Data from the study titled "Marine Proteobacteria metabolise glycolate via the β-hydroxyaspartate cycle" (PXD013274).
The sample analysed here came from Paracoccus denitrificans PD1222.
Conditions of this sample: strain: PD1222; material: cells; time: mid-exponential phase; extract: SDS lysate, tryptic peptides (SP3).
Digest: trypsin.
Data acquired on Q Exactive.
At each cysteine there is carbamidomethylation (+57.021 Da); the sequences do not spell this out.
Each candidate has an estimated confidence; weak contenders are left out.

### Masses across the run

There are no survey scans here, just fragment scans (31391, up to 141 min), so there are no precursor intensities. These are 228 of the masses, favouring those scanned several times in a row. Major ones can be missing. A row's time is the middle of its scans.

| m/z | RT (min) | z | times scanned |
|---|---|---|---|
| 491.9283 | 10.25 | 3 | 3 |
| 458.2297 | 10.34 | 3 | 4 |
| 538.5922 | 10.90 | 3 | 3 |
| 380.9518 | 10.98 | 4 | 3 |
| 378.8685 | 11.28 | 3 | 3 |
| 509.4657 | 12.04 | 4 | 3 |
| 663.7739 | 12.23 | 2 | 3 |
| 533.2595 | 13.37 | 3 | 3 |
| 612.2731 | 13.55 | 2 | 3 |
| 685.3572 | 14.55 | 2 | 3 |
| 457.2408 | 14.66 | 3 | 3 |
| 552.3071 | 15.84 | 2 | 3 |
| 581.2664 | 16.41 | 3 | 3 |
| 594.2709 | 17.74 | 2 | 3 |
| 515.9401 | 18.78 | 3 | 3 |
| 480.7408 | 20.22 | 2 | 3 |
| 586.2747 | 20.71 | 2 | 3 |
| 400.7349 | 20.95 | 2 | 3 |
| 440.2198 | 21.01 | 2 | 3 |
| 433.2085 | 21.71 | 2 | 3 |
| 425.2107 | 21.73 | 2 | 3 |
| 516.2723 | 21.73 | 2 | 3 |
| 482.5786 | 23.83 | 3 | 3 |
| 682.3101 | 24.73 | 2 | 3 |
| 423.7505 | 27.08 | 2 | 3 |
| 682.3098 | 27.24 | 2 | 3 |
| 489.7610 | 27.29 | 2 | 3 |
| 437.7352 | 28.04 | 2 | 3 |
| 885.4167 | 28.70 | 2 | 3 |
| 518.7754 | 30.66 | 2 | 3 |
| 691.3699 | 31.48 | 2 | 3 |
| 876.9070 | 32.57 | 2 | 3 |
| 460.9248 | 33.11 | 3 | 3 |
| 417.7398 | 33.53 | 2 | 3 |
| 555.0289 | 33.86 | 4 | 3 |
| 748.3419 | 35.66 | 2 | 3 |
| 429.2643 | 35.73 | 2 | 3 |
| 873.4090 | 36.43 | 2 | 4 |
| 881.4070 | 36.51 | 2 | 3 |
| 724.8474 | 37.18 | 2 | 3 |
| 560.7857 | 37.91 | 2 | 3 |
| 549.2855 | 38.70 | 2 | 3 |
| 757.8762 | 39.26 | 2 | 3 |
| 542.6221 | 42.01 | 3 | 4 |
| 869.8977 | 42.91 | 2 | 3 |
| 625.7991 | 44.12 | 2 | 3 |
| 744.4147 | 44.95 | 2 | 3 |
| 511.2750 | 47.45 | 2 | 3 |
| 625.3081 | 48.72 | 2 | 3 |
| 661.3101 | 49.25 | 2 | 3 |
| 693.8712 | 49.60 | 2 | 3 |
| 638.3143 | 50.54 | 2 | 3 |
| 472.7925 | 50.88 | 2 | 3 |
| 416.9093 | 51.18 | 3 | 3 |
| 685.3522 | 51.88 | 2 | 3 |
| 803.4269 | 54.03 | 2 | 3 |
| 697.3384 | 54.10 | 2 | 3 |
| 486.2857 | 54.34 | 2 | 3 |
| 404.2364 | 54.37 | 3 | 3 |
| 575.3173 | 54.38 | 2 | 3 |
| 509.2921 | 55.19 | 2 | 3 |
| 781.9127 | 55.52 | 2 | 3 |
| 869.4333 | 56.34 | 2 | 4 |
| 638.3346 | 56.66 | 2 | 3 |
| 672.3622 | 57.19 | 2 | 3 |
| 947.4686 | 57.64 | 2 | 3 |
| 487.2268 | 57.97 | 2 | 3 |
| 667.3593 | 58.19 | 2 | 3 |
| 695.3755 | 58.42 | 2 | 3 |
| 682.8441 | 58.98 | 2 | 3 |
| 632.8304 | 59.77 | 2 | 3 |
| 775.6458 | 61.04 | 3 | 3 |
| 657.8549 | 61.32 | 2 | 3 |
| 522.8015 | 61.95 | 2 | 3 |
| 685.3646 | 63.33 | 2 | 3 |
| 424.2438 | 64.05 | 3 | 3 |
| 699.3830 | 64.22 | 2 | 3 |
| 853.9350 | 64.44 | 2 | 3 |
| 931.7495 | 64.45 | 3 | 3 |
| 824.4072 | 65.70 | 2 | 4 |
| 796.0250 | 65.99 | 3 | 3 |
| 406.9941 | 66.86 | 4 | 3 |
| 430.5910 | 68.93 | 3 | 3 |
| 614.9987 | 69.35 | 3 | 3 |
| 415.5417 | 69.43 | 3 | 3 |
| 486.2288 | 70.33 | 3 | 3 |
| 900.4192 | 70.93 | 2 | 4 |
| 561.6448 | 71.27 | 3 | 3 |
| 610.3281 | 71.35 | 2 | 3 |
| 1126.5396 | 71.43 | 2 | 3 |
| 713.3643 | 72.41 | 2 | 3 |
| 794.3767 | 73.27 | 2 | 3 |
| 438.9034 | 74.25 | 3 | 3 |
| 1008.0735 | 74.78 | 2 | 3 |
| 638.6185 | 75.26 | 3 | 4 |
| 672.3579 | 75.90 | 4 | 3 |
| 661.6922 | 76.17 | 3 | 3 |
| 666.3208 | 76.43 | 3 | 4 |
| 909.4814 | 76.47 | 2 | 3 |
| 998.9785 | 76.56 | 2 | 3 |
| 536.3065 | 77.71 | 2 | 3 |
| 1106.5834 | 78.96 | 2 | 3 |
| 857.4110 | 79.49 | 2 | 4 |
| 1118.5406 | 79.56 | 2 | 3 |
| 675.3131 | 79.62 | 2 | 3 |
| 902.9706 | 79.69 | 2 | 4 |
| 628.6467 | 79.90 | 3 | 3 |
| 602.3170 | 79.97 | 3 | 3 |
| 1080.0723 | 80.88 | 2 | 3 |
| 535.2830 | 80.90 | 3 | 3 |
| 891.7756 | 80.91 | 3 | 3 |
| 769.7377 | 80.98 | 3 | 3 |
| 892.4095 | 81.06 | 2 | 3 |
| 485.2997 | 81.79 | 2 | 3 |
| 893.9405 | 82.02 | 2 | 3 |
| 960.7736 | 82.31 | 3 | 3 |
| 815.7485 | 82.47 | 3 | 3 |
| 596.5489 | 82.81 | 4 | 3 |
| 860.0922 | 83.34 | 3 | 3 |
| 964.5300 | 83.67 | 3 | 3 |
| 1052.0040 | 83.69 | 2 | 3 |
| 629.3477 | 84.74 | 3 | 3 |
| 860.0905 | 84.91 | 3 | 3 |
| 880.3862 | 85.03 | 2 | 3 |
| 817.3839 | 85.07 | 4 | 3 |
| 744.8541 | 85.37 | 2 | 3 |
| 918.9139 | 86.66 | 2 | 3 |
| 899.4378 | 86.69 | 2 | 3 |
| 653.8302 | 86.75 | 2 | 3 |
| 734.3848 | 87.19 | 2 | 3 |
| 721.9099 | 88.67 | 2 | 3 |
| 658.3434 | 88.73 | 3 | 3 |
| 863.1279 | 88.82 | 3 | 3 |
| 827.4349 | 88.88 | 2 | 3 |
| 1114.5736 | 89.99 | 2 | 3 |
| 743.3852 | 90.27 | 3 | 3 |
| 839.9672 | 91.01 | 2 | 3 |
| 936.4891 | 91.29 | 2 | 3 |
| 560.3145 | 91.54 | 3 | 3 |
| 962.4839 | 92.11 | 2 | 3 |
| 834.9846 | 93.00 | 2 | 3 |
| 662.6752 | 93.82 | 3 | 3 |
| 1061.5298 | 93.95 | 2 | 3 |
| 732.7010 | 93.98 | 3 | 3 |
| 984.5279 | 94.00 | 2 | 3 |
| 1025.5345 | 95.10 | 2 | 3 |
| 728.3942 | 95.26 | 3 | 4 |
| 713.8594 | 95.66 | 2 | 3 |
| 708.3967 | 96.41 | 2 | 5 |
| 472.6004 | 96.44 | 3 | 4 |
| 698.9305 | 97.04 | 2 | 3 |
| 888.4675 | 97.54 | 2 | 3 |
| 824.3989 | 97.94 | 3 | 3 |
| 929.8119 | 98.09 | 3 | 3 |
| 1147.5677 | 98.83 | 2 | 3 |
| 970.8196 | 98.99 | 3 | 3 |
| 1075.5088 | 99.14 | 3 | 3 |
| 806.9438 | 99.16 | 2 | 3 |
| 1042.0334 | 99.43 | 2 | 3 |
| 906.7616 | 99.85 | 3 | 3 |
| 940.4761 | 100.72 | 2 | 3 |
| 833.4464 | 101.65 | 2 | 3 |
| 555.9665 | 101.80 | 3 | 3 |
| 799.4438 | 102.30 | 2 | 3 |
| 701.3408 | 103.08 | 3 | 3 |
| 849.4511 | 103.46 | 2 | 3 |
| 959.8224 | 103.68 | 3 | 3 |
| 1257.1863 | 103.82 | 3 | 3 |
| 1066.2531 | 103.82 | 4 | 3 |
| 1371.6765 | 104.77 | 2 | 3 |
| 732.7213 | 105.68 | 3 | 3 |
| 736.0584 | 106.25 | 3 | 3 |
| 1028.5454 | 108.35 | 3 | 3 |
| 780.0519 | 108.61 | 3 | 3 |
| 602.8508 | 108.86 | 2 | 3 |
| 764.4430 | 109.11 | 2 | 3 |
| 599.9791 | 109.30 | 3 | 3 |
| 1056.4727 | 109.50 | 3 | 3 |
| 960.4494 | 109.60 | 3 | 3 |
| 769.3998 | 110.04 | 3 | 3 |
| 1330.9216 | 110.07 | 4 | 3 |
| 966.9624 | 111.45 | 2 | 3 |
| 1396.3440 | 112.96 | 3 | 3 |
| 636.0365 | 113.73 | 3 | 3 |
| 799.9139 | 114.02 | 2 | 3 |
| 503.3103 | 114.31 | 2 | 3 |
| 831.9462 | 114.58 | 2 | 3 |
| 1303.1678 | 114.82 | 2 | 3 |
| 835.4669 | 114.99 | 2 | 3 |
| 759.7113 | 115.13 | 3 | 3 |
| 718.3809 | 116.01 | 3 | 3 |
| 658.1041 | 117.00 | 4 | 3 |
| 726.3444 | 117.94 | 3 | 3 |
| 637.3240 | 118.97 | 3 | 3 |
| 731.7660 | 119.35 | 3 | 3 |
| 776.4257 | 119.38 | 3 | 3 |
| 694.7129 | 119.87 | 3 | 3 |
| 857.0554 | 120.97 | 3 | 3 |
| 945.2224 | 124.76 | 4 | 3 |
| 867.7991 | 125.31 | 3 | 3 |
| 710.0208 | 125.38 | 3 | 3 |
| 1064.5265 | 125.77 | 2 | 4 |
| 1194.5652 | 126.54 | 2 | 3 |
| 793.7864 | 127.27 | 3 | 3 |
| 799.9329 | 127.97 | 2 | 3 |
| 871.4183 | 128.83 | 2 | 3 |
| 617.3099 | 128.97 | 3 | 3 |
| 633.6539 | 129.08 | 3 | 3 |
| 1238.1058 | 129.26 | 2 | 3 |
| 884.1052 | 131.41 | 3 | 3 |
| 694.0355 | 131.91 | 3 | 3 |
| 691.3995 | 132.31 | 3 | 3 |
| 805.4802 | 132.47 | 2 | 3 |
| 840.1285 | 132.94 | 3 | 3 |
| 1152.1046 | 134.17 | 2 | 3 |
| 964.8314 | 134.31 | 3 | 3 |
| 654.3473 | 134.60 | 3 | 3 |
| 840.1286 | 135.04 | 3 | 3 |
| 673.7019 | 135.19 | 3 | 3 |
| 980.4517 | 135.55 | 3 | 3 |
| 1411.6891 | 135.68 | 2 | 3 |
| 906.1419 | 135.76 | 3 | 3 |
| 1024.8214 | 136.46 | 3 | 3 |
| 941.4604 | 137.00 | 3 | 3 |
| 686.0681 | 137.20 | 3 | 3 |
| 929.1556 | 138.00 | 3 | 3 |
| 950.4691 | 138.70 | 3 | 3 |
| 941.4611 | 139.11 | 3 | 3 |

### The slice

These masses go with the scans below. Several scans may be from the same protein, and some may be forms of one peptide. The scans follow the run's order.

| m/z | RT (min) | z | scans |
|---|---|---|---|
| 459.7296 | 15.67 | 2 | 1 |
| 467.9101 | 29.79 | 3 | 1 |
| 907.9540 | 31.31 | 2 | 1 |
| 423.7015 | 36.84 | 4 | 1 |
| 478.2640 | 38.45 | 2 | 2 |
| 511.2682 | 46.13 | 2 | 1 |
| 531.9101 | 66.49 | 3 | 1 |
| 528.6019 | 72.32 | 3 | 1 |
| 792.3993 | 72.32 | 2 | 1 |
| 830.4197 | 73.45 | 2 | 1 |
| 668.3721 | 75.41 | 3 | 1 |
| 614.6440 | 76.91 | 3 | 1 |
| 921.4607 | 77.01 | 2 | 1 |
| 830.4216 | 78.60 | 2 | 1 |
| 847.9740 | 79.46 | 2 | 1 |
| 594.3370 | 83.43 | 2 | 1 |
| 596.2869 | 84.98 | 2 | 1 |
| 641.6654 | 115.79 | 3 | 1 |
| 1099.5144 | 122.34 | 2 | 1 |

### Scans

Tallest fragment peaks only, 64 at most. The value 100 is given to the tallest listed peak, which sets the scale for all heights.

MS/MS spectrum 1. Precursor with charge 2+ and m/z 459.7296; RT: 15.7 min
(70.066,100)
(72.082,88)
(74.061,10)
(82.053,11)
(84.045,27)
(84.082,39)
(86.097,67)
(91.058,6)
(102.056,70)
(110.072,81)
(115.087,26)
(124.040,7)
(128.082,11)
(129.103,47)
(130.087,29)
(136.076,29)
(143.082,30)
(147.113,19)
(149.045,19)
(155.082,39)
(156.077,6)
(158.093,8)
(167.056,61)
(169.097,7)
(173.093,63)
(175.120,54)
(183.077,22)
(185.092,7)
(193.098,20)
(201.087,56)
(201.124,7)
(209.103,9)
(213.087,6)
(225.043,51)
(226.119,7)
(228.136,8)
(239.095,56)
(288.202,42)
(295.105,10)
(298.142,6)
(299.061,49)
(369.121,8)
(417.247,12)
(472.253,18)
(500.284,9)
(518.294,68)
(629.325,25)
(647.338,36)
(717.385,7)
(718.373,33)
Hits:
  EAAETELR: 99%
Annotated peaks:
(70.066,100) ?
(72.082,88) ?
(74.061,10) imm. T
(82.053,11) ?
(84.045,27) imm. E-18
(84.082,39) ?
(86.097,67) imm. L/I
(91.058,6) ?
(102.056,70) a_1
(110.072,81) ?
(115.087,26) ?
(124.040,7) ?
(128.082,11) ?
(129.103,47) ?
(130.087,29) ?
(136.076,29) ?
(143.082,30) ?
(147.113,19) ?
(149.045,19) ?
(155.082,39) ?
(156.077,6) ?
(158.093,8) y_1-17
(167.056,61) ?
(169.097,7) ?
(173.093,63) a_2
(175.120,54) y_1
(183.077,22) b_2-18
(185.092,7) ?
(193.098,20) ?
(201.087,56) b_2
(201.124,7) ?
(209.103,9) ?
(213.087,6) ?
(225.043,51) ?
(226.119,7) ?
(228.136,8) ?
(239.095,56) ?
(288.202,42) y_2
(295.105,10) ?
(298.142,6) ?
(299.061,49) ?
(369.121,8) ?
(417.247,12) y_3
(472.253,18) ?
(500.284,9) y_4-18
(518.294,68) y_4
(629.325,25) y_5-18
(647.338,36) y_5
(717.385,7) ?
(718.373,33) y_6

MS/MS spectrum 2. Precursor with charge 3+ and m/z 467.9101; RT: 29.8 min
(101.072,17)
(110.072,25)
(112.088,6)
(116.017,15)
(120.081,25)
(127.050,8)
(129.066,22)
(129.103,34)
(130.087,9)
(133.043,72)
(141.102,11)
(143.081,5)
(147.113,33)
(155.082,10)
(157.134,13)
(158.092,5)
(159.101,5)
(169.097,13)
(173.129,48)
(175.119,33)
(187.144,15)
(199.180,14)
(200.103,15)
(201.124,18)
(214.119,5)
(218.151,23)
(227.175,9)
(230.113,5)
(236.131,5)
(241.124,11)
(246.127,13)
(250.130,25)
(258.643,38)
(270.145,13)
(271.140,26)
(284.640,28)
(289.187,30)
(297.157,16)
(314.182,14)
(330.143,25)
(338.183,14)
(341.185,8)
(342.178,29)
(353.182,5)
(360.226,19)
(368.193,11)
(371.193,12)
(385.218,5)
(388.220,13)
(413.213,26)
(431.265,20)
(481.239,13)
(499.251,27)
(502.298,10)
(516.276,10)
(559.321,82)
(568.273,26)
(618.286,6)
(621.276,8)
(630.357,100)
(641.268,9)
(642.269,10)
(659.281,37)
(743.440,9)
Hits:
  PATTQCIAGAAAAAK: 90%
Annotated peaks:
(101.072,17) imm. Q
(110.072,25) ?
(112.088,6) ?
(116.017,15) ?
(120.081,25) ?
(127.050,8) ?
(129.066,22) ?
(129.103,34) y_1-18
(130.087,9) y_1-17
(133.043,72) imm. C(cam)
(141.102,11) a_2
(143.081,5) ?
(147.113,33) y_1
(155.082,10) ?
(157.134,13) ?
(158.092,5) ?
(159.101,5) ?
(169.097,13) b_2
(173.129,48) ?
(175.119,33) ?
(187.144,15) ?
(199.180,14) ?
(200.103,15) AGA internal
(201.124,18) y_2-17
(214.119,5) AAA internal
(218.151,23) y_2
(227.175,9) ?
(230.113,5) ?
(236.131,5) ?
(241.124,11) ?
(246.127,13) ?
(250.130,25) ?
(258.643,38) ?
(270.145,13) b_3
(271.140,26) AGAA internal
(284.640,28) ?
(289.187,30) y_3
(297.157,16) ?
(314.182,14) ?
(330.143,25) ?
(338.183,14) ?
(341.185,8) ?
(342.178,29) ?
(353.182,5) b_4-18
(360.226,19) y_4
(368.193,11) ?
(371.193,12) b_4
(385.218,5) ?
(388.220,13) ?
(413.213,26) ?
(431.265,20) y_5
(481.239,13) b_5-18
(499.251,27) b_5
(502.298,10) y_6
(516.276,10) ?
(559.321,82) y_7
(568.273,26) ?
(618.286,6) ?
(621.276,8) ?
(630.357,100) y_8
(641.268,9) b_6-18
(642.269,10) ?
(659.281,37) b_6
(743.440,9) y_9

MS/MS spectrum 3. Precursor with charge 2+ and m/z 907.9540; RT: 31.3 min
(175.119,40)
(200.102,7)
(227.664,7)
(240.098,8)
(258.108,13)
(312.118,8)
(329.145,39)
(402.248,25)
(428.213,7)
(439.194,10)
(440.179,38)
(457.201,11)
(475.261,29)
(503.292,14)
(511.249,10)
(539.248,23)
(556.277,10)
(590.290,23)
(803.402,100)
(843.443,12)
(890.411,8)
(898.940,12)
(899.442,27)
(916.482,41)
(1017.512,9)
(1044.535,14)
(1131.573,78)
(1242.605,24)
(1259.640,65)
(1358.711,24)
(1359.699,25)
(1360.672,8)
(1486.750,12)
Hits:
  QAEQVQSQIGGVDAQTR: 99%
Annotated peaks:
(175.119,40) y_1
(200.102,7) b_2
(227.664,7) ?
(240.098,8) EQ-18 internal
(258.108,13) EQ internal
(312.118,8) b_3-17
(329.145,39) b_3
(402.248,25) ?
(428.213,7) AEQV internal
(439.194,10) b_4-18
(440.179,38) b_4-17
(457.201,11) b_4
(475.261,29) y_4
(503.292,14) ?
(511.249,10) ?
(539.248,23) b_5-17
(556.277,10) b_5
(590.290,23) y_5
(803.402,100) y_8
(843.443,12) ?
(890.411,8) ?
(898.940,12) prec-18(2+)
(899.442,27) prec-17(2+)
(916.482,41) y_9
(1017.512,9) ?
(1044.535,14) y_10
(1131.573,78) y_11
(1242.605,24) y_12-17
(1259.640,65) y_12
(1358.711,24) y_13
(1359.699,25) ?
(1360.672,8) ?
(1486.750,12) y_14

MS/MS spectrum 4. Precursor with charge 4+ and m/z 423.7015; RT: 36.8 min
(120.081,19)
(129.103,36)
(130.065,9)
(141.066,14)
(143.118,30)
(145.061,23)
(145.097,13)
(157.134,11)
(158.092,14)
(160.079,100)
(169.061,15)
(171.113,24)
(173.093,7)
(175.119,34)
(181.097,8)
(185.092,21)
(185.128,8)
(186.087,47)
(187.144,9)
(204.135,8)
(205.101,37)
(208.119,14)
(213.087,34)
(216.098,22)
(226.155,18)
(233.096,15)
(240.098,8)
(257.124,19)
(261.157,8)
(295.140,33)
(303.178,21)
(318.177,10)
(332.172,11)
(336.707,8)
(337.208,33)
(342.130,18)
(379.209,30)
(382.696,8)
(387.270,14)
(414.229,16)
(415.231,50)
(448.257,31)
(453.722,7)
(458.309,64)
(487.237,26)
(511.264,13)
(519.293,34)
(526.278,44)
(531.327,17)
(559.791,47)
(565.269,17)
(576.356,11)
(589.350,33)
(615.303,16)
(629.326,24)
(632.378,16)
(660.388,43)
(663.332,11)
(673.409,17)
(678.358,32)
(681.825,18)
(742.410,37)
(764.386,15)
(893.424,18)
Hits:
  MTPDEPKETHFGFR: 99%
Annotated peaks:
(120.081,19) imm. F
(129.103,36) ?
(130.065,9) ?
(141.066,14) ?
(143.118,30) ?
(145.061,23) ?
(145.097,13) ?
(157.134,11) ?
(158.092,14) y_1-17
(160.079,100) ?
(169.061,15) ?
(171.113,24) ?
(173.093,7) ?
(175.119,34) y_1
(181.097,8) ?
(185.092,21) ?
(185.128,8) ?
(186.087,47) ?
(187.144,9) ?
(204.135,8) ?
(205.101,37) a_2
(208.119,14) ?
(213.087,34) ?
(216.098,22) ?
(226.155,18) ?
(233.096,15) b_2
(240.098,8) ?
(257.124,19) ?
(261.157,8) ?
(295.140,33) ?
(303.178,21) ?
(318.177,10) ?
(332.172,11) y_5(2+)
(336.707,8) ?
(337.208,33) ?
(342.130,18) PDE internal
(379.209,30) y_3
(382.696,8) y_6(2+)
(387.270,14) ?
(414.229,16) ?
(415.231,50) ?
(448.257,31) ?
(453.722,7) ?
(458.309,64) ?
(487.237,26) y_12(3+)
(511.264,13) y_8(2+)
(519.293,34) ?
(526.278,44) y_4
(531.327,17) ?
(559.791,47) y_9(2+)
(565.269,17) ?
(576.356,11) ?
(589.350,33) ?
(615.303,16) y_10-18(2+)
(629.326,24) ?
(632.378,16) ?
(660.388,43) ?
(663.332,11) y_5
(673.409,17) ?
(678.358,32) ?
(681.825,18) y_11(2+)
(742.410,37) ?
(764.386,15) y_6
(893.424,18) y_7
Likely also present: TLREELLPGNK, charge 3, m/z 423.91; its peaks: y_2 at 261.157 | y_3 at 318.177 | y_4 at 415.231 | b_5 at 629.326 | b_6 at 742.410

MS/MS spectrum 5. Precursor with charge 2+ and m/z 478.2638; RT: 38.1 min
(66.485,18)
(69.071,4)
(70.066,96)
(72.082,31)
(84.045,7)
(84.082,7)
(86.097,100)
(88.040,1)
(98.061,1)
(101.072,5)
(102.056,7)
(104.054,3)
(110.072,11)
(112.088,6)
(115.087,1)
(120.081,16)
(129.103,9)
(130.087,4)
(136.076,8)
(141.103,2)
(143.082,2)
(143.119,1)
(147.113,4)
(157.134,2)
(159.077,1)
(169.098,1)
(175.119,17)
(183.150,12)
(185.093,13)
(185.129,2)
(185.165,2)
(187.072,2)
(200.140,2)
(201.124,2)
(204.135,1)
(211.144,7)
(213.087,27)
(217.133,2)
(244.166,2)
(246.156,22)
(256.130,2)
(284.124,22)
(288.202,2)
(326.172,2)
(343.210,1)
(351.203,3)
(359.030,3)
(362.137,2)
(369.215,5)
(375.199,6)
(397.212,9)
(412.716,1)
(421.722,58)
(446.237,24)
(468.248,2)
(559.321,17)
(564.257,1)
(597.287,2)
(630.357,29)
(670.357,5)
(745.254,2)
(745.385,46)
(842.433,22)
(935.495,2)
Hits:
  IPDALAEAR: 99%
Annotated peaks:
(66.485,18) ?
(69.071,4) ?
(70.066,96) imm. P
(72.082,31) ?
(84.045,7) imm. E-18
(84.082,7) ?
(86.097,100) imm. L/I
(88.040,1) imm. D
(98.061,1) ?
(101.072,5) ?
(102.056,7) imm. E
(104.054,3) ?
(110.072,11) ?
(112.088,6) imm. R-17
(115.087,1) ?
(120.081,16) ?
(129.103,9) ?
(130.087,4) ?
(136.076,8) ?
(141.103,2) ?
(143.082,2) ?
(143.119,1) ?
(147.113,4) ?
(157.134,2) AL-28 internal
(159.077,1) DA-28 internal
(169.098,1) ?
(175.119,17) y_1
(183.150,12) a_2
(185.093,13) PD-28 internal
(185.129,2) AL internal
(185.165,2) ?
(187.072,2) DA internal
(200.140,2) ?
(201.124,2) ?
(204.135,1) ?
(211.144,7) b_2
(213.087,27) PD internal
(217.133,2) ?
(244.166,2) ?
(246.156,22) y_2
(256.130,2) ?
(284.124,22) PDA internal
(288.202,2) ?
(326.172,2) b_3
(343.210,1) ?
(351.203,3) ?
(359.030,3) ?
(362.137,2) ?
(369.215,5) a_4
(375.199,6) y_3
(397.212,9) b_4
(412.716,1) y_8-18(2+)
(421.722,58) y_8(2+)
(446.237,24) y_4
(468.248,2) PDALA internal
(559.321,17) y_5
(564.257,1) ?
(597.287,2) PDALAE internal
(630.357,29) y_6
(670.357,5) ?
(745.254,2) ?
(745.385,46) y_7
(842.433,22) y_8
(935.495,2) ?

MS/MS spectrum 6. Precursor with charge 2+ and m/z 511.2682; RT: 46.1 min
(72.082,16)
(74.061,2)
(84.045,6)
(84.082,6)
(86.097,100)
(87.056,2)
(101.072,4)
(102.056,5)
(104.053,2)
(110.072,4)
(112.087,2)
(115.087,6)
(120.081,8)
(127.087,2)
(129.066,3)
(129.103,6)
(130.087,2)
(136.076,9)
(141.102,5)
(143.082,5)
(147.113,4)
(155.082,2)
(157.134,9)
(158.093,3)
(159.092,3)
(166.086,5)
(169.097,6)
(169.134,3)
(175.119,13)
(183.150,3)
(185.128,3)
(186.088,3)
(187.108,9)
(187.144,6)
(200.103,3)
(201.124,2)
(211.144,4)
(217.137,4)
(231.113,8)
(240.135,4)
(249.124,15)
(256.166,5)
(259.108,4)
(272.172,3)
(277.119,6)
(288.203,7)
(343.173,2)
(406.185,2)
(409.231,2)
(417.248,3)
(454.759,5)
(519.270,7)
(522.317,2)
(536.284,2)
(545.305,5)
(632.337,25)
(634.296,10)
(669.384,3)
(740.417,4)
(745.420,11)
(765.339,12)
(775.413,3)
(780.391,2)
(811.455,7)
Hits:
  EFISQELR: 99%
Annotated peaks:
(72.082,16) ?
(74.061,2) ?
(84.045,6) imm. E-18
(84.082,6) ?
(86.097,100) imm. L/I
(87.056,2) ?
(101.072,4) imm. Q
(102.056,5) a_1
(104.053,2) ?
(110.072,4) ?
(112.087,2) imm. R-17
(115.087,6) ?
(120.081,8) imm. F
(127.087,2) ?
(129.066,3) ?
(129.103,6) ?
(130.087,2) ?
(136.076,9) ?
(141.102,5) ?
(143.082,5) ?
(147.113,4) ?
(155.082,2) ?
(157.134,9) ?
(158.093,3) y_1-17
(159.092,3) ?
(166.086,5) ?
(169.097,6) ?
(169.134,3) ?
(175.119,13) y_1
(183.150,3) ?
(185.128,3) ?
(186.088,3) ?
(187.108,9) ?
(187.144,6) ?
(200.103,3) ?
(201.124,2) IS internal
(211.144,4) ?
(217.137,4) ?
(231.113,8) ?
(240.135,4) ?
(249.124,15) a_2
(256.166,5) ?
(259.108,4) b_2-18
(272.172,3) ?
(277.119,6) b_2
(288.203,7) y_2
(343.173,2) ?
(406.185,2) ?
(409.231,2) ?
(417.248,3) y_3
(454.759,5) ?
(519.270,7) ?
(522.317,2) ?
(536.284,2) ?
(545.305,5) y_4
(632.337,25) y_5
(634.296,10) ?
(669.384,3) ?
(740.417,4) ?
(745.420,11) y_6
(765.339,12) ?
(775.413,3) ?
(780.391,2) ?
(811.455,7) ?
Likely also present: LPAAFLHPR, charge 2, m/z 511.30; its peaks: b_2 at 211.144 | y_2 at 272.172 | y_3 at 409.231 | y_4 at 522.317 | y_5 at 669.384 | y_6 at 740.417 | y_7 at 811.455

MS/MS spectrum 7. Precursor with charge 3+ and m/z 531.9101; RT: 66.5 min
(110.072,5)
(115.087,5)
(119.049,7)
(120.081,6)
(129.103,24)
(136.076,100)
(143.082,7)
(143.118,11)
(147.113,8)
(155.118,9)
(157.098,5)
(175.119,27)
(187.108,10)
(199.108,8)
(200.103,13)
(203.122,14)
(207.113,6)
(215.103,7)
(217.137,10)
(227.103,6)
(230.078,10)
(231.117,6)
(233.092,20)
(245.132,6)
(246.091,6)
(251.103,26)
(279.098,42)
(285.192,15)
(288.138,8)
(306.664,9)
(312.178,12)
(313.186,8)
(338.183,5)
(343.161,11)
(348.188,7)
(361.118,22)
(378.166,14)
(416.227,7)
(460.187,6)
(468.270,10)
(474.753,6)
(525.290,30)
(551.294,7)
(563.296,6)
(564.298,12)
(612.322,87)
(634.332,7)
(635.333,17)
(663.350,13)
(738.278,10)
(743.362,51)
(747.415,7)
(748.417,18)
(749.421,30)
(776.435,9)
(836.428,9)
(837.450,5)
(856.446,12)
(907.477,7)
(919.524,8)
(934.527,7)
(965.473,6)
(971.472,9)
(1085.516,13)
Hits:
  YDVMNDLMSGGVHR: 99%
Annotated peaks:
(110.072,5) imm. H
(115.087,5) ?
(119.049,7) ?
(120.081,6) ?
(129.103,24) GV-28 internal
(136.076,100) imm. Y
(143.082,7) ?
(143.118,11) ?
(147.113,8) ?
(155.118,9) ?
(157.098,5) GV internal
(175.119,27) y_1
(187.108,10) DV-28 internal
(199.108,8) ?
(200.103,13) ?
(203.122,14) VM-28 internal
(207.113,6) ?
(215.103,7) DV internal
(217.137,10) LM-28 internal
(227.103,6) ?
(230.078,10) ND internal
(231.117,6) VM internal
(233.092,20) ?
(245.132,6) LM internal
(246.091,6) MN internal
(251.103,26) a_2
(279.098,42) b_2
(285.192,15) ?
(288.138,8) ?
(306.664,9) y_6(2+)
(312.178,12) y_2
(313.186,8) ?
(338.183,5) ?
(343.161,11) NDL internal
(348.188,7) ?
(361.118,22) MND internal
(378.166,14) b_3
(416.227,7) ?
(460.187,6) DVMN internal
(468.270,10) y_4
(474.753,6) ?
(525.290,30) y_5
(551.294,7) ?
(563.296,6) ?
(564.298,12) ?
(612.322,87) y_6
(634.332,7) ?
(635.333,17) ?
(663.350,13) ?
(738.278,10) b_6
(743.362,51) y_7
(747.415,7) ?
(748.417,18) ?
(749.421,30) ?
(776.435,9) ?
(836.428,9) ?
(837.450,5) ?
(856.446,12) y_8
(907.477,7) ?
(919.524,8) ?
(934.527,7) ?
(965.473,6) ?
(971.472,9) y_9
(1085.516,13) y_10

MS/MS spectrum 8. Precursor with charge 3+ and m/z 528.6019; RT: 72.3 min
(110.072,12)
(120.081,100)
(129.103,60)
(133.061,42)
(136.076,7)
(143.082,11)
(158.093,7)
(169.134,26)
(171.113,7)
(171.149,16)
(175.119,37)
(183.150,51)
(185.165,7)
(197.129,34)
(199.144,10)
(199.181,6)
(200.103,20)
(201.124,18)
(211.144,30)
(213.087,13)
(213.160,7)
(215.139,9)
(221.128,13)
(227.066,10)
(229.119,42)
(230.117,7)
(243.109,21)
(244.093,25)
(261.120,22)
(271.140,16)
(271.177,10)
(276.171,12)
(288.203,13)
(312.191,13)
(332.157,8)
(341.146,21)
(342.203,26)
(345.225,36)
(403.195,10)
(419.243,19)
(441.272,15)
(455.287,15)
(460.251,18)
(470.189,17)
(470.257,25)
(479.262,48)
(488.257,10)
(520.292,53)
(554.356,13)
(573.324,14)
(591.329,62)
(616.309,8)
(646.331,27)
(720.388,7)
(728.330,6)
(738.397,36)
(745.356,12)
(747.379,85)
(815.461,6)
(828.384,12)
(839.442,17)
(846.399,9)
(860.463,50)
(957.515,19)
Hits:
  KFPDQETFATMIR: 99%
Annotated peaks:
(110.072,12) ?
(120.081,100) imm. F
(129.103,60) ?
(133.061,42) ?
(136.076,7) ?
(143.082,11) ?
(158.093,7) y_1-17
(169.134,26) ?
(171.113,7) ?
(171.149,16) ?
(175.119,37) y_1
(183.150,51) ?
(185.165,7) ?
(197.129,34) ?
(199.144,10) ?
(199.181,6) ?
(200.103,20) ?
(201.124,18) ?
(211.144,30) ?
(213.087,13) ?
(213.160,7) ?
(215.139,9) ?
(221.128,13) ?
(227.066,10) ?
(229.119,42) ?
(230.117,7) ?
(243.109,21) ?
(244.093,25) ?
(261.120,22) ?
(271.140,16) ?
(271.177,10) y_2-17
(276.171,12) b_2
(288.203,13) y_2
(312.191,13) ?
(332.157,8) ?
(341.146,21) PDQ internal
(342.203,26) ?
(345.225,36) a_3
(403.195,10) ?
(419.243,19) y_3
(441.272,15) ?
(455.287,15) ?
(460.251,18) ?
(470.189,17) PDQE internal
(470.257,25) ?
(479.262,48) ?
(488.257,10) ?
(520.292,53) y_4
(554.356,13) ?
(573.324,14) y_5-18
(591.329,62) y_5
(616.309,8) b_5
(646.331,27) ?
(720.388,7) y_6-18
(728.330,6) b_6-17
(738.397,36) y_6
(745.356,12) b_6
(747.379,85) ?
(815.461,6) ?
(828.384,12) b_7-18
(839.442,17) y_7
(846.399,9) b_7
(860.463,50) ?
(957.515,19) ?
Likely also present: VPLTWDGLR, charge 2, m/z 528.79; its peaks: b_2 at 197.129 | y_4 at 460.251 | y_5 at 646.331 | y_6 at 747.379 | y_7 at 860.463 | y_8 at 957.515

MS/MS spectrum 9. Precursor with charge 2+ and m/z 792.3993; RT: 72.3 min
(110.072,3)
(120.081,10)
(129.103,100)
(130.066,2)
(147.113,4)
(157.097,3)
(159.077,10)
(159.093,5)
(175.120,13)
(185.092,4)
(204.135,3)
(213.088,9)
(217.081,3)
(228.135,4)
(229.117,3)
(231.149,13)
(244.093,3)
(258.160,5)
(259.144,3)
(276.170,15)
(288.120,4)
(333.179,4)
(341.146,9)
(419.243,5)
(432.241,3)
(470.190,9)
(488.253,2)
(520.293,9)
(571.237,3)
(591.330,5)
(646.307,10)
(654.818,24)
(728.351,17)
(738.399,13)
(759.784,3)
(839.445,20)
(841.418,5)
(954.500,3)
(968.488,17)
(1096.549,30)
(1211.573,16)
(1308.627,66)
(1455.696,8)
The same neutral mass as scan 8, at another charge and at about the same time. The peaks in common include scan 8's b_2, y_1, y_3, y_4, y_5, y_6 and y_7.
Hits:
  KFPDQETFATMIR: 99%
Annotated peaks:
(110.072,3) ?
(120.081,10) imm. F
(129.103,100) ?
(130.066,2) ?
(147.113,4) ?
(157.097,3) ?
(159.077,10) ?
(159.093,5) ?
(175.120,13) y_1
(185.092,4) PD-28 internal
(204.135,3) ?
(213.088,9) PD internal
(217.081,3) ?
(228.135,4) ?
(229.117,3) ?
(231.149,13) ?
(244.093,3) DQ internal
(258.160,5) b_2-18
(259.144,3) b_2-17
(276.170,15) b_2
(288.120,4) ?
(333.179,4) ?
(341.146,9) PDQ internal
(419.243,5) y_3
(432.241,3) ?
(470.190,9) PDQE internal
(488.253,2) b_4
(520.293,9) y_4
(571.237,3) PDQET internal
(591.330,5) y_5
(646.307,10) y_11-17(2+)
(654.818,24) y_11(2+)
(728.351,17) y_12(2+)
(738.399,13) y_6
(759.784,3) ?
(839.445,20) y_7
(841.418,5) ?
(954.500,3) ?
(968.488,17) y_8
(1096.549,30) y_9
(1211.573,16) y_10
(1308.627,66) y_11
(1455.696,8) y_12

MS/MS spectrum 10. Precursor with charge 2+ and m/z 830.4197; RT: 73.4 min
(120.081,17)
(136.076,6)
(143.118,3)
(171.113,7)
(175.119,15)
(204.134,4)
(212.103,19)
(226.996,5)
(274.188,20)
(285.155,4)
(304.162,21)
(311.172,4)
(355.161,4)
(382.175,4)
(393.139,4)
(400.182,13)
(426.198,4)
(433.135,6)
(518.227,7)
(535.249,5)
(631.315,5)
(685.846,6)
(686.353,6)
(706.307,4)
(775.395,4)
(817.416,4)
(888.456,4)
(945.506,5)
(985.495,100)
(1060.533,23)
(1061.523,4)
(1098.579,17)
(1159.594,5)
Hits:
  AAFPNVDGIEVGTDVR: 90%
Annotated peaks:
(120.081,17) imm. F
(136.076,6) ?
(143.118,3) ?
(171.113,7) ?
(175.119,15) y_1
(204.134,4) ?
(212.103,19) ?
(226.996,5) ?
(274.188,20) y_2
(285.155,4) ?
(304.162,21) ?
(311.172,4) PNV internal
(355.161,4) ?
(382.175,4) ?
(393.139,4) ?
(400.182,13) ?
(426.198,4) PNVD internal
(433.135,6) ?
(518.227,7) ?
(535.249,5) ?
(631.315,5) ?
(685.846,6) y_13(2+)
(686.353,6) y_13(2+) 13C
(706.307,4) ?
(775.395,4) y_7
(817.416,4) ?
(888.456,4) ?
(945.506,5) y_9
(985.495,100) ?
(1060.533,23) y_10
(1061.523,4) ?
(1098.579,17) ?
(1159.594,5) y_11

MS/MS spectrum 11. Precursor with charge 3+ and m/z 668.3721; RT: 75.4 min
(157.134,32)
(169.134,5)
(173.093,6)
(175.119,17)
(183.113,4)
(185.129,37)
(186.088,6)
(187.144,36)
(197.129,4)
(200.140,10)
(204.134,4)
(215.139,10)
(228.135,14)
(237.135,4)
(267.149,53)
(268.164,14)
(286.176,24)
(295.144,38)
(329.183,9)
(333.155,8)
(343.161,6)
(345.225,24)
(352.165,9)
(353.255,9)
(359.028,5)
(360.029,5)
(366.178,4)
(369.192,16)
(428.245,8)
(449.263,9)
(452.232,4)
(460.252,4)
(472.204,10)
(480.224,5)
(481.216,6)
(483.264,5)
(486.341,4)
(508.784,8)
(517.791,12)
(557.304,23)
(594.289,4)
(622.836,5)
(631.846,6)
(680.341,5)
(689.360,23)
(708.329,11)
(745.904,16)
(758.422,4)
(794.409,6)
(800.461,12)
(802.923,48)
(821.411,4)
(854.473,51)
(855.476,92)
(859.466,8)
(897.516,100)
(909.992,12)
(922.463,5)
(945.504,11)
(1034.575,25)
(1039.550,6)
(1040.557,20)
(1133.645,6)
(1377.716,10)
Hits:
  IATINIDEVHPGQEVVLR: 99%
Annotated peaks:
(157.134,32) a_2
(169.134,5) ?
(173.093,6) AT internal
(175.119,17) y_1
(183.113,4) ?
(185.129,37) b_2
(186.088,6) GQ internal
(187.144,36) TI-28 internal
(197.129,4) TI-18 internal
(200.140,10) IN-28 internal
(204.134,4) ?
(215.139,10) TI internal
(228.135,14) IN internal
(237.135,4) VH internal
(267.149,53) ?
(268.164,14) b_3-18
(286.176,24) b_3
(295.144,38) ?
(329.183,9) TIN internal
(333.155,8) ?
(343.161,6) NID internal
(345.225,24) ?
(352.165,9) ?
(353.255,9) ?
(359.028,5) ?
(360.029,5) ?
(366.178,4) EVH internal
(369.192,16) ?
(428.245,8) ?
(449.263,9) y_8(2+)
(452.232,4) ?
(460.252,4) ?
(472.204,10) NIDE internal
(480.224,5) ?
(481.216,6) ?
(483.264,5) ?
(486.341,4) y_4
(508.784,8) y_9-18(2+)
(517.791,12) y_9(2+)
(557.304,23) ?
(594.289,4) ?
(622.836,5) y_11-18(2+)
(631.846,6) y_11(2+)
(680.341,5) ?
(689.360,23) y_12(2+)
(708.329,11) ?
(745.904,16) y_13(2+)
(758.422,4) ?
(794.409,6) y_14-17(2+)
(800.461,12) y_7
(802.923,48) y_14(2+)
(821.411,4) ?
(854.473,51) ?
(855.476,92) ?
(859.466,8) y_15(2+)
(897.516,100) y_8
(909.992,12) y_16(2+)
(922.463,5) ?
(945.504,11) y_17(2+)
(1034.575,25) y_9
(1039.550,6) ?
(1040.557,20) ?
(1133.645,6) y_10
(1377.716,10) y_12
Likely also present: FFGQPSLPDGLR, charge 2, m/z 667.35; its peaks: b_2 at 295.144 | y_3 at 345.225 | b_3 at 352.165 | y_4 at 460.252 | b_4 at 480.224 | y_5 at 557.304 | y_8 at 854.473 | y_10 at 1039.550

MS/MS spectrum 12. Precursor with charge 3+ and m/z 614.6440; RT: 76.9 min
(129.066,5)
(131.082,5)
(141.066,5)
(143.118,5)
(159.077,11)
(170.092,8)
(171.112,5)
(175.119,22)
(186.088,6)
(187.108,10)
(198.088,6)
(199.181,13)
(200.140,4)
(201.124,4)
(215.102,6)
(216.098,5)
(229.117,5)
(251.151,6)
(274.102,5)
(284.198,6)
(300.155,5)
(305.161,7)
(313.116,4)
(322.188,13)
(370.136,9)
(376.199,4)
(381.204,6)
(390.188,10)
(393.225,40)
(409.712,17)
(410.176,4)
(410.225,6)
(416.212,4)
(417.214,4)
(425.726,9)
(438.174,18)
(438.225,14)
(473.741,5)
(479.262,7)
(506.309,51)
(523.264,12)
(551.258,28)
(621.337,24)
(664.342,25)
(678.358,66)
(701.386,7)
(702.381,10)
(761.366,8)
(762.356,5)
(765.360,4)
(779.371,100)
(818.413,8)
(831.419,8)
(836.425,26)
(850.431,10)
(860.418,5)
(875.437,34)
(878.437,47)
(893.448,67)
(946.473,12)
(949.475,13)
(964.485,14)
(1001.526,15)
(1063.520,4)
Hits:
  DGQHLLDVAGGTGDIAFR: 99%
Annotated peaks:
(129.066,5) AG internal
(131.082,5) GT-28 internal
(141.066,5) GT-18 internal
(143.118,5) VA-28 internal
(159.077,11) GT internal
(170.092,8) ?
(171.112,5) VA internal
(175.119,22) y_1
(186.088,6) GQ internal
(187.108,10) DV-28 internal
(198.088,6) GGT-18 internal
(199.181,13) ?
(200.140,4) ?
(201.124,4) LD-28 internal
(215.102,6) DV internal
(216.098,5) GGT internal
(229.117,5) LD internal
(251.151,6) HL internal
(274.102,5) TGD internal
(284.198,6) ?
(300.155,5) DIA internal
(305.161,7) y_2-17
(313.116,4) ?
(322.188,13) y_2
(370.136,9) ?
(376.199,4) y_3-17
(381.204,6) y_7-18(2+)
(390.188,10) b_7(2+)
(393.225,40) y_3
(409.712,17) y_8-18(2+)
(410.176,4) a_4
(410.225,6) ?
(416.212,4) ?
(417.214,4) ?
(425.726,9) ?
(438.174,18) b_4
(438.225,14) y_9-18(2+)
(473.741,5) y_10-18(2+)
(479.262,7) HLLD internal
(506.309,51) y_4
(523.264,12) a_5
(551.258,28) b_5
(621.337,24) y_5
(664.342,25) b_6
(678.358,66) y_6
(701.386,7) ?
(702.381,10) ?
(761.366,8) b_7-18
(762.356,5) ?
(765.360,4) ?
(779.371,100) b_7
(818.413,8) y_8-18
(831.419,8) ?
(836.425,26) y_8
(850.431,10) ?
(860.418,5) ?
(875.437,34) y_9-18
(878.437,47) b_8
(893.448,67) y_9
(946.473,12) y_10-18
(949.475,13) b_9
(964.485,14) y_10
(1001.526,15) ?
(1063.520,4) b_11

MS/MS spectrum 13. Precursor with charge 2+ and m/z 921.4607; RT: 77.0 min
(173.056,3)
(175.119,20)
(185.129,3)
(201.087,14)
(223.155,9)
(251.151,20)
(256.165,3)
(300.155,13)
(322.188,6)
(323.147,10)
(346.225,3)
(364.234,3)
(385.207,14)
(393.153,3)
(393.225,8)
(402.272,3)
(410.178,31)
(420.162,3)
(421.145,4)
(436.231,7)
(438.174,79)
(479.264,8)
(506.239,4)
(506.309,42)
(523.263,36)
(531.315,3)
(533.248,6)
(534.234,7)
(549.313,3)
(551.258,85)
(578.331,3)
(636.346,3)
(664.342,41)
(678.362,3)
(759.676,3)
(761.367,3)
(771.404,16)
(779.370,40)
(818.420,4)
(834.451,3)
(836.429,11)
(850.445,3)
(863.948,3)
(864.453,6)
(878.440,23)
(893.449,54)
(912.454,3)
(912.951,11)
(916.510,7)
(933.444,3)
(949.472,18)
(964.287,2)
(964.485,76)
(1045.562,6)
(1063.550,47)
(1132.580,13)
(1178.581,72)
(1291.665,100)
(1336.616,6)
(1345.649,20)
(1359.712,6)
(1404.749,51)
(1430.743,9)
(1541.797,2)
Same neutral mass as scan 12, at another charge and at about the same time. Recurring here: scan 12's y_1, y_2, y_3, y_4, y_6, y_8, y_9 and y_10.
Hits:
  DGQHLLDVAGGTGDIAFR: 99%
Annotated peaks:
(173.056,3) b_2
(175.119,20) y_1
(185.129,3) IA internal
(201.087,14) ?
(223.155,9) HL-28 internal
(251.151,20) HL internal
(256.165,3) ?
(300.155,13) ?
(322.188,6) y_2
(323.147,10) GQH internal
(346.225,3) ?
(364.234,3) HLL internal
(385.207,14) ?
(393.153,3) ?
(393.225,8) y_3
(402.272,3) ?
(410.178,31) a_4
(420.162,3) b_4-18
(421.145,4) b_4-17
(436.231,7) GQHL internal
(438.174,79) b_4
(479.264,8) HLLD internal
(506.239,4) ?
(506.309,42) y_4
(523.263,36) b_11-18(2+)
(531.315,3) ?
(533.248,6) b_5-18
(534.234,7) b_5-17
(549.313,3) ?
(551.258,85) b_5
(578.331,3) ?
(636.346,3) a_6
(664.342,41) b_6
(678.362,3) y_6
(759.676,3) ?
(761.367,3) ?
(771.404,16) y_15(2+)
(779.370,40) b_7
(818.420,4) y_8-18
(834.451,3) ?
(836.429,11) y_8
(850.445,3) a_8
(863.948,3) y_17(2+)
(864.453,6) y_17(2+) 13C
(878.440,23) b_8
(893.449,54) y_9
(912.454,3) prec-18(2+)
(912.951,11) prec-17(2+)
(916.510,7) ?
(933.444,3) ?
(949.472,18) b_9
(964.287,2) ?
(964.485,76) y_10
(1045.562,6) ?
(1063.550,47) y_11
(1132.580,13) ?
(1178.581,72) y_12
(1291.665,100) y_13
(1336.616,6) b_14
(1345.649,20) ?
(1359.712,6) ?
(1404.749,51) y_14
(1430.743,9) ?
(1541.797,2) y_15
Likely also present: AEVIANLSEGQTVEGVVK, charge 2, m/z 921.99; its peaks: b_2 at 201.087 | b_3 at 300.155 | y_4 at 402.272 | y_5 at 531.315 | y_9 at 916.510 | y_11 at 1132.580 | y_13 at 1359.712 | y_14 at 1430.743

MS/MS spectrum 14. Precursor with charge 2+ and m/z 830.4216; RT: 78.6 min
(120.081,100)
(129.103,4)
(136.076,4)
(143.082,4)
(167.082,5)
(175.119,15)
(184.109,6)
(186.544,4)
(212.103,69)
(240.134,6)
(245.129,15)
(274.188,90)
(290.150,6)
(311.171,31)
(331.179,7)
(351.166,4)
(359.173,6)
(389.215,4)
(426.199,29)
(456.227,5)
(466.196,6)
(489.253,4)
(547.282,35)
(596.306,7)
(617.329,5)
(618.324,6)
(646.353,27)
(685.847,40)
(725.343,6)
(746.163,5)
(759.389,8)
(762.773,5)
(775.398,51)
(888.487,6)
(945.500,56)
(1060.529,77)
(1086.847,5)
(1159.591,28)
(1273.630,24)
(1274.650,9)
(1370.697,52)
The same precursor as scan 10, but 5 min later. The peaks in common include that scan's y_1, y_2, y_7, y_9, y_10, y_11 and y_13(2+).
Hits:
  AAFPNVDGIEVGTDVR: 99%
Annotated peaks:
(120.081,100) imm. F
(129.103,4) ?
(136.076,4) ?
(143.082,4) b_2
(167.082,5) ?
(175.119,15) y_1
(184.109,6) PN-28 internal
(186.544,4) ?
(212.103,69) PN internal
(240.134,6) ?
(245.129,15) FP internal
(274.188,90) y_2
(290.150,6) b_3
(311.171,31) PNV internal
(331.179,7) ?
(351.166,4) ?
(359.173,6) FPN internal
(389.215,4) y_3
(426.199,29) PNVD internal
(456.227,5) ?
(466.196,6) ?
(489.253,4) ?
(547.282,35) y_5
(596.306,7) PNVDGI internal
(617.329,5) ?
(618.324,6) ?
(646.353,27) y_6
(685.847,40) y_13(2+)
(725.343,6) ?
(746.163,5) ?
(759.389,8) y_14(2+)
(762.773,5) ?
(775.398,51) y_7
(888.487,6) y_8
(945.500,56) y_9
(1060.529,77) y_10
(1086.847,5) ?
(1159.591,28) y_11
(1273.630,24) y_12
(1274.650,9) ?
(1370.697,52) y_13

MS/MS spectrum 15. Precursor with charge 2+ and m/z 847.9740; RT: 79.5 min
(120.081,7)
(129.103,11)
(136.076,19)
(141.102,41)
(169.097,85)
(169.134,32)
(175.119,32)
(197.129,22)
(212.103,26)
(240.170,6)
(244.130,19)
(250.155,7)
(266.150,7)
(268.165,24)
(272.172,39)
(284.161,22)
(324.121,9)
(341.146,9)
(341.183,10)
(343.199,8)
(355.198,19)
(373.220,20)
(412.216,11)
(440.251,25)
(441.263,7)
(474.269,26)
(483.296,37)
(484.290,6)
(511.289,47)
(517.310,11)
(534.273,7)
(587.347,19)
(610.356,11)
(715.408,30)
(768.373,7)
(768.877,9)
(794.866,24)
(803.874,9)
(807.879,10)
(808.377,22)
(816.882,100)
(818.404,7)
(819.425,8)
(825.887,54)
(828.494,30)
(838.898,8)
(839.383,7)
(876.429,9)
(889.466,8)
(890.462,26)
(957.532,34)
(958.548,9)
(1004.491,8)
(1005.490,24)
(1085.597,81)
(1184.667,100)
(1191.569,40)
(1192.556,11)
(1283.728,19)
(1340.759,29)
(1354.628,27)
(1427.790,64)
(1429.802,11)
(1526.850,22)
Hits:
  APVSGVVQELQITTPR: 99%
Annotated peaks:
(120.081,7) ?
(129.103,11) ?
(136.076,19) ?
(141.102,41) a_2
(169.097,85) b_2
(169.134,32) PV-28 internal
(175.119,32) y_1
(197.129,22) PV internal
(212.103,26) ?
(240.170,6) a_3
(244.130,19) VSG internal
(250.155,7) b_3-18
(266.150,7) PVS-18 internal
(268.165,24) b_3
(272.172,39) y_2
(284.161,22) PVS internal
(324.121,9) ?
(341.146,9) ?
(341.183,10) PVSG internal
(343.199,8) QIT internal
(355.198,19) b_4
(373.220,20) y_3
(412.216,11) b_5
(440.251,25) PVSGV internal
(441.263,7) ?
(474.269,26) y_4
(483.296,37) a_6
(484.290,6) ?
(511.289,47) b_6
(517.310,11) ?
(534.273,7) ?
(587.347,19) y_5
(610.356,11) b_7
(715.408,30) y_6
(768.373,7) ?
(768.877,9) ?
(794.866,24) ?
(803.874,9) ?
(807.879,10) ?
(808.377,22) ?
(816.882,100) ?
(818.404,7) ?
(819.425,8) ?
(825.887,54) ?
(828.494,30) y_7
(838.898,8) ?
(839.383,7) ?
(876.429,9) ?
(889.466,8) ?
(890.462,26) ?
(957.532,34) y_8
(958.548,9) ?
(1004.491,8) ?
(1005.490,24) ?
(1085.597,81) y_9
(1184.667,100) y_10
(1191.569,40) ?
(1192.556,11) ?
(1283.728,19) y_11
(1340.759,29) y_12
(1354.628,27) ?
(1427.790,64) y_13
(1429.802,11) ?
(1526.850,22) y_14

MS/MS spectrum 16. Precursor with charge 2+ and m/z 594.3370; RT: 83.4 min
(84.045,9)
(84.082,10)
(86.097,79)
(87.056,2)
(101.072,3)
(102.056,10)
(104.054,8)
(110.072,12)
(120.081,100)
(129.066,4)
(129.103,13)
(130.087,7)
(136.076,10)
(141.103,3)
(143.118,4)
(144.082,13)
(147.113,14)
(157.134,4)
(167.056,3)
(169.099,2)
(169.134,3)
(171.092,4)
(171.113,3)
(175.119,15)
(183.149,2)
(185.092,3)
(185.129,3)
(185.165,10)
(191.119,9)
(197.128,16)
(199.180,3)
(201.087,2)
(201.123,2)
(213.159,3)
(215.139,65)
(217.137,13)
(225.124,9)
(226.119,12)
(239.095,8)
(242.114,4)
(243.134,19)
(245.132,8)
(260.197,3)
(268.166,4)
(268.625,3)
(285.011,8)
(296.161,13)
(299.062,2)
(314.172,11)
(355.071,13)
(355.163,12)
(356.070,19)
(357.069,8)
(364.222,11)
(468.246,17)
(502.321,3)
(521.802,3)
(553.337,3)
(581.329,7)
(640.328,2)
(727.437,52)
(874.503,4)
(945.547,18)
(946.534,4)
Hits:
  EIAFPQELIK: 99%
Annotated peaks:
(84.045,9) imm. E-18
(84.082,10) imm. K-17
(86.097,79) imm. L/I
(87.056,2) ?
(101.072,3) imm. Q
(102.056,10) a_1
(104.054,8) ?
(110.072,12) ?
(120.081,100) imm. F
(129.066,4) ?
(129.103,13) y_1-18
(130.087,7) y_1-17
(136.076,10) ?
(141.103,3) ?
(143.118,4) ?
(144.082,13) ?
(147.113,14) y_1
(157.134,4) IA-28 internal
(167.056,3) ?
(169.099,2) ?
(169.134,3) ?
(171.092,4) ?
(171.113,3) ?
(175.119,15) ?
(183.149,2) ?
(185.092,3) ?
(185.129,3) IA internal
(185.165,10) ?
(191.119,9) ?
(197.128,16) ?
(199.180,3) ?
(201.087,2) ?
(201.123,2) ?
(213.159,3) ?
(215.139,65) a_2
(217.137,13) ?
(225.124,9) b_2-18
(226.119,12) PQ internal
(239.095,8) ?
(242.114,4) ?
(243.134,19) b_2
(245.132,8) ?
(260.197,3) y_2
(268.166,4) ?
(268.625,3) ?
(285.011,8) ?
(296.161,13) b_3-18
(299.062,2) ?
(314.172,11) b_3
(355.071,13) ?
(355.163,12) PQE internal
(356.070,19) ?
(357.069,8) ?
(364.222,11) y_6(2+)
(468.246,17) PQEL internal
(502.321,3) y_4
(521.802,3) ?
(553.337,3) ?
(581.329,7) PQELI internal
(640.328,2) ?
(727.437,52) y_6
(874.503,4) y_7
(945.547,18) y_8
(946.534,4) ?

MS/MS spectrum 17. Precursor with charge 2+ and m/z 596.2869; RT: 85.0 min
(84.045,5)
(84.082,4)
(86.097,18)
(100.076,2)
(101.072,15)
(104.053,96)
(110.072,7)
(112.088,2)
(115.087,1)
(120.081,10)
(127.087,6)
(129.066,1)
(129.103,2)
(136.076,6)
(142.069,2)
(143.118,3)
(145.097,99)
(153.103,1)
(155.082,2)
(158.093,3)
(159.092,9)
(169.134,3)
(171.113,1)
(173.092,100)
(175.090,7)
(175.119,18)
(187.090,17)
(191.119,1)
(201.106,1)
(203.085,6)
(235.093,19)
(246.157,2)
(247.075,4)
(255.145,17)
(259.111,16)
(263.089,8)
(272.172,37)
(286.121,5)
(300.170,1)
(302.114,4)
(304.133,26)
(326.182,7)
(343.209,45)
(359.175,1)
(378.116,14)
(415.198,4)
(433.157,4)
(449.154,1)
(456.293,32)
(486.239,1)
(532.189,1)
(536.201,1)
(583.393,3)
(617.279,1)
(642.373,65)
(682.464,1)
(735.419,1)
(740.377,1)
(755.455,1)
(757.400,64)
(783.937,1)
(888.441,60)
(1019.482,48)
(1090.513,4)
Hits:
  TAMMDWLAPR: 99%
Annotated peaks:
(84.045,5) ?
(84.082,4) ?
(86.097,18) imm. L/I
(100.076,2) ?
(101.072,15) ?
(104.053,96) imm. M
(110.072,7) ?
(112.088,2) imm. R-17
(115.087,1) ?
(120.081,10) ?
(127.087,6) ?
(129.066,1) ?
(129.103,2) ?
(136.076,6) ?
(142.069,2) ?
(143.118,3) ?
(145.097,99) a_2
(153.103,1) ?
(155.082,2) b_2-18
(158.093,3) y_1-17
(159.092,9) imm. W
(169.134,3) ?
(171.113,1) ?
(173.092,100) b_2
(175.090,7) AM-28 internal
(175.119,18) y_1
(187.090,17) ?
(191.119,1) ?
(201.106,1) ?
(203.085,6) AM internal
(235.093,19) MM-28 internal
(246.157,2) ?
(247.075,4) MD internal
(255.145,17) y_2-17
(259.111,16) ?
(263.089,8) MM internal
(272.172,37) y_2
(286.121,5) b_3-18
(300.170,1) WL internal
(302.114,4) DW internal
(304.133,26) b_3
(326.182,7) y_3-17
(343.209,45) y_3
(359.175,1) ?
(378.116,14) MMD internal
(415.198,4) DWL internal
(433.157,4) MDW internal
(449.154,1) AMMD internal
(456.293,32) y_4
(486.239,1) DWLA internal
(532.189,1) b_5-18
(536.201,1) ?
(583.393,3) ?
(617.279,1) ?
(642.373,65) y_5
(682.464,1) ?
(735.419,1) ?
(740.377,1) y_6-17
(755.455,1) ?
(757.400,64) y_6
(783.937,1) ?
(888.441,60) y_7
(1019.482,48) y_8
(1090.513,4) y_9

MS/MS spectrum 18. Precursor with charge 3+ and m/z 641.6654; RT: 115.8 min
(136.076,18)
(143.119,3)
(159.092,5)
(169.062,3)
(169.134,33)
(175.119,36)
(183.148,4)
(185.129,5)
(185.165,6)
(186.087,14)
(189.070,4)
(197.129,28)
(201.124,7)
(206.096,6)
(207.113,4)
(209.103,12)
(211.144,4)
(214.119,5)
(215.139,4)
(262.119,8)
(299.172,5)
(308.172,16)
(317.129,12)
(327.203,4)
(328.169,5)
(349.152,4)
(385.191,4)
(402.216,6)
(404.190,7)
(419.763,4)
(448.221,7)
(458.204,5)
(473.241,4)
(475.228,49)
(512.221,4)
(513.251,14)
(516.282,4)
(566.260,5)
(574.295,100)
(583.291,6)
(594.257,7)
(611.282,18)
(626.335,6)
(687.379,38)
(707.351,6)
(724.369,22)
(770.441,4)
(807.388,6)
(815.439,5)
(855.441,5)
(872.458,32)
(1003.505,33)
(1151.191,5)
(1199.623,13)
Hits:
  YSFNVIPVMGQIVANDR: 80%
  YSFNVIPVMGQLVANDR: 20%
Mass alone cannot separate the I and L versions.
Annotated peaks under the best match:
(136.076,18) imm. Y
(143.119,3) ?
(159.092,5) ?
(169.062,3) ?
(169.134,33) PV-28 internal
(175.119,36) y_1
(183.148,4) IP-28 internal
(185.129,5) ?
(185.165,6) ?
(186.087,14) GQ internal
(189.070,4) MG internal
(197.129,28) PV internal
(201.124,7) ?
(206.096,6) ?
(207.113,4) ?
(209.103,12) ?
(211.144,4) IP internal
(214.119,5) NV internal
(215.139,4) ?
(262.119,8) FN internal
(299.172,5) GQI internal
(308.172,16) ?
(317.129,12) MGQ internal
(327.203,4) NVI internal
(328.169,5) PVM internal
(349.152,4) SFN internal
(385.191,4) PVMG internal
(402.216,6) ?
(404.190,7) y_3
(419.763,4) ?
(448.221,7) SFNV internal
(458.204,5) y_4-17
(473.241,4) ?
(475.228,49) y_4
(512.221,4) b_4
(513.251,14) PVMGQ internal
(516.282,4) ?
(566.260,5) ?
(574.295,100) y_5
(583.291,6) a_5
(594.257,7) b_5-17
(611.282,18) b_5
(626.335,6) PVMGQI internal
(687.379,38) y_6
(707.351,6) ?
(724.369,22) b_6
(770.441,4) ?
(807.388,6) ?
(815.439,5) y_7
(855.441,5) y_8-17
(872.458,32) y_8
(1003.505,33) y_9
(1151.191,5) ?
(1199.623,13) y_11

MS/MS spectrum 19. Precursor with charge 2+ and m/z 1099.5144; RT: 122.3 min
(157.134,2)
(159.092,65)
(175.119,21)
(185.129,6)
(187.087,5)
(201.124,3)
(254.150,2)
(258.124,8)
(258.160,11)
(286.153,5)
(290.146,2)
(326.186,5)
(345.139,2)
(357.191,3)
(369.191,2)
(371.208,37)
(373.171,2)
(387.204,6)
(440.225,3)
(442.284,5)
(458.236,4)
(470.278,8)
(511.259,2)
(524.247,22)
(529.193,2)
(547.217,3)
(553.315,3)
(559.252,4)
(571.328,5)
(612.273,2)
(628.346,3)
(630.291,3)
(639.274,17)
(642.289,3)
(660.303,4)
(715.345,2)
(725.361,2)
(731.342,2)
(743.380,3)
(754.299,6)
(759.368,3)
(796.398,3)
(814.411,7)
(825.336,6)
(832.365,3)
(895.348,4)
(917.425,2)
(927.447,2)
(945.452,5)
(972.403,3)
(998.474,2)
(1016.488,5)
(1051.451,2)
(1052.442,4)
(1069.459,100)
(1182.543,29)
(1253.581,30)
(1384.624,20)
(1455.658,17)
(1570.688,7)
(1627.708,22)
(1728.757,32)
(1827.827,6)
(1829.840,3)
Hits:
  LAWVTGDAMALPFADDSFDR: 99%
Annotated peaks:
(157.134,2) a_2
(159.092,65) imm. W
(175.119,21) y_1
(185.129,6) b_2
(187.087,5) ?
(201.124,3) VT internal
(254.150,2) ?
(258.124,8) AW internal
(258.160,11) WV-28 internal
(286.153,5) WV internal
(290.146,2) y_2
(326.186,5) ?
(345.139,2) TGDA internal
(357.191,3) AWV internal
(369.191,2) WVT-18 internal
(371.208,37) b_3
(373.171,2) VTGD internal
(387.204,6) WVT internal
(440.225,3) ?
(442.284,5) a_4
(458.236,4) ?
(470.278,8) b_4
(511.259,2) ?
(524.247,22) y_4
(529.193,2) ?
(547.217,3) ?
(553.315,3) b_5-18
(559.252,4) ?
(571.328,5) b_5
(612.273,2) ?
(628.346,3) b_6
(630.291,3) ?
(639.274,17) y_5
(642.289,3) ?
(660.303,4) ?
(715.345,2) ?
(725.361,2) b_7-18
(731.342,2) ?
(743.380,3) b_7
(754.299,6) y_6
(759.368,3) ?
(796.398,3) b_8-18
(814.411,7) b_8
(825.336,6) y_7
(832.365,3) ?
(895.348,4) ?
(917.425,2) ?
(927.447,2) b_9-18
(945.452,5) b_9
(972.403,3) y_8
(998.474,2) b_10-18
(1016.488,5) b_10
(1051.451,2) y_9-18
(1052.442,4) y_9-17
(1069.459,100) y_9
(1182.543,29) y_10
(1253.581,30) y_11
(1384.624,20) y_12
(1455.658,17) y_13
(1570.688,7) y_14
(1627.708,22) y_15
(1728.757,32) y_16
(1827.827,6) y_17
(1829.840,3) ?

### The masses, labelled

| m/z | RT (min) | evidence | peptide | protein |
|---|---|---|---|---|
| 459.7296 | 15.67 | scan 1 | EAAETELR | Membrane fusion protein (MFP) family protein (A1B3N5) |
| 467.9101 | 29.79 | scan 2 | PATTQCIAGAAAAAK | - |
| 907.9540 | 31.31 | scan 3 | QAEQVQSQIGGVDAQTR | Membrane fusion protein (MFP) family protein (A1B3N5) |
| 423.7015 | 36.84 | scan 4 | MTPDEPKETHFGFR | ubiE |
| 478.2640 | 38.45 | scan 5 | IPDALAEAR | ubiE |
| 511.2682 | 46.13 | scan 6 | EFISQELR | Membrane fusion protein (MFP) family protein (A1B3N5) |
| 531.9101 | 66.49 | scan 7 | YDVMNDLMSGGVHR | ubiE |
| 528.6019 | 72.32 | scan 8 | KFPDQETFATMIR | ubiE |
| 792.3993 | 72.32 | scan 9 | KFPDQETFATMIR | ubiE |
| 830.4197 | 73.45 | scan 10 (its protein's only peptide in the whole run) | AAFPNVDGIEVGTDVR | Mammalian cell entry related domain protein (A1B1H9) (rests on one peptide) |
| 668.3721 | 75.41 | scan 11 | IATINIDEVHPGQEVVLR | Membrane fusion protein (MFP) family protein (A1B3N5) |
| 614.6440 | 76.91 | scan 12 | DGQHLLDVAGGTGDIAFR | ubiE |
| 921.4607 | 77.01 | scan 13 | DGQHLLDVAGGTGDIAFR | ubiE |
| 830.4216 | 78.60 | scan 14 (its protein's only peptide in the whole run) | AAFPNVDGIEVGTDVR | Mammalian cell entry related domain protein (A1B1H9) (rests on one peptide) |
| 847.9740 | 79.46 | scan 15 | APVSGVVQELQITTPR | Membrane fusion protein (MFP) family protein (A1B3N5) |
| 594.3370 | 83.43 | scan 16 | EIAFPQELIK | Membrane fusion protein (MFP) family protein (A1B3N5) |
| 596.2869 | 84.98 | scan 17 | TAMMDWLAPR | ubiE |
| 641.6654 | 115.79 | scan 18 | YSFNVIPVMGQIVANDR (I or L uncertain) | ubiE |
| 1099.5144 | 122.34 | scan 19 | LAWVTGDAMALPFADDSFDR | ubiE |

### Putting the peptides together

- Scans 1, 3, 6, 11, 15 and 16: 6 peptides of Membrane fusion protein (MFP) family protein (Pden_2037, A1B3N5). These scans cover residues 162-171, 207-223, 230-237, 297-304, 331-346 and 371-388 of its 477 residues.
- Scans 4, 5, 7, 8, 9, 12, 13, 17, 18 and 19: 8 peptides of Ubiquinone/menaquinone biosynthesis C-methyltransferase UbiE (ubiE, A1BAN1). These scans cover residues 1-14, 36-49, 53-80, 116-135, 148-156, 185-201 and 213-225 of its 250 residues.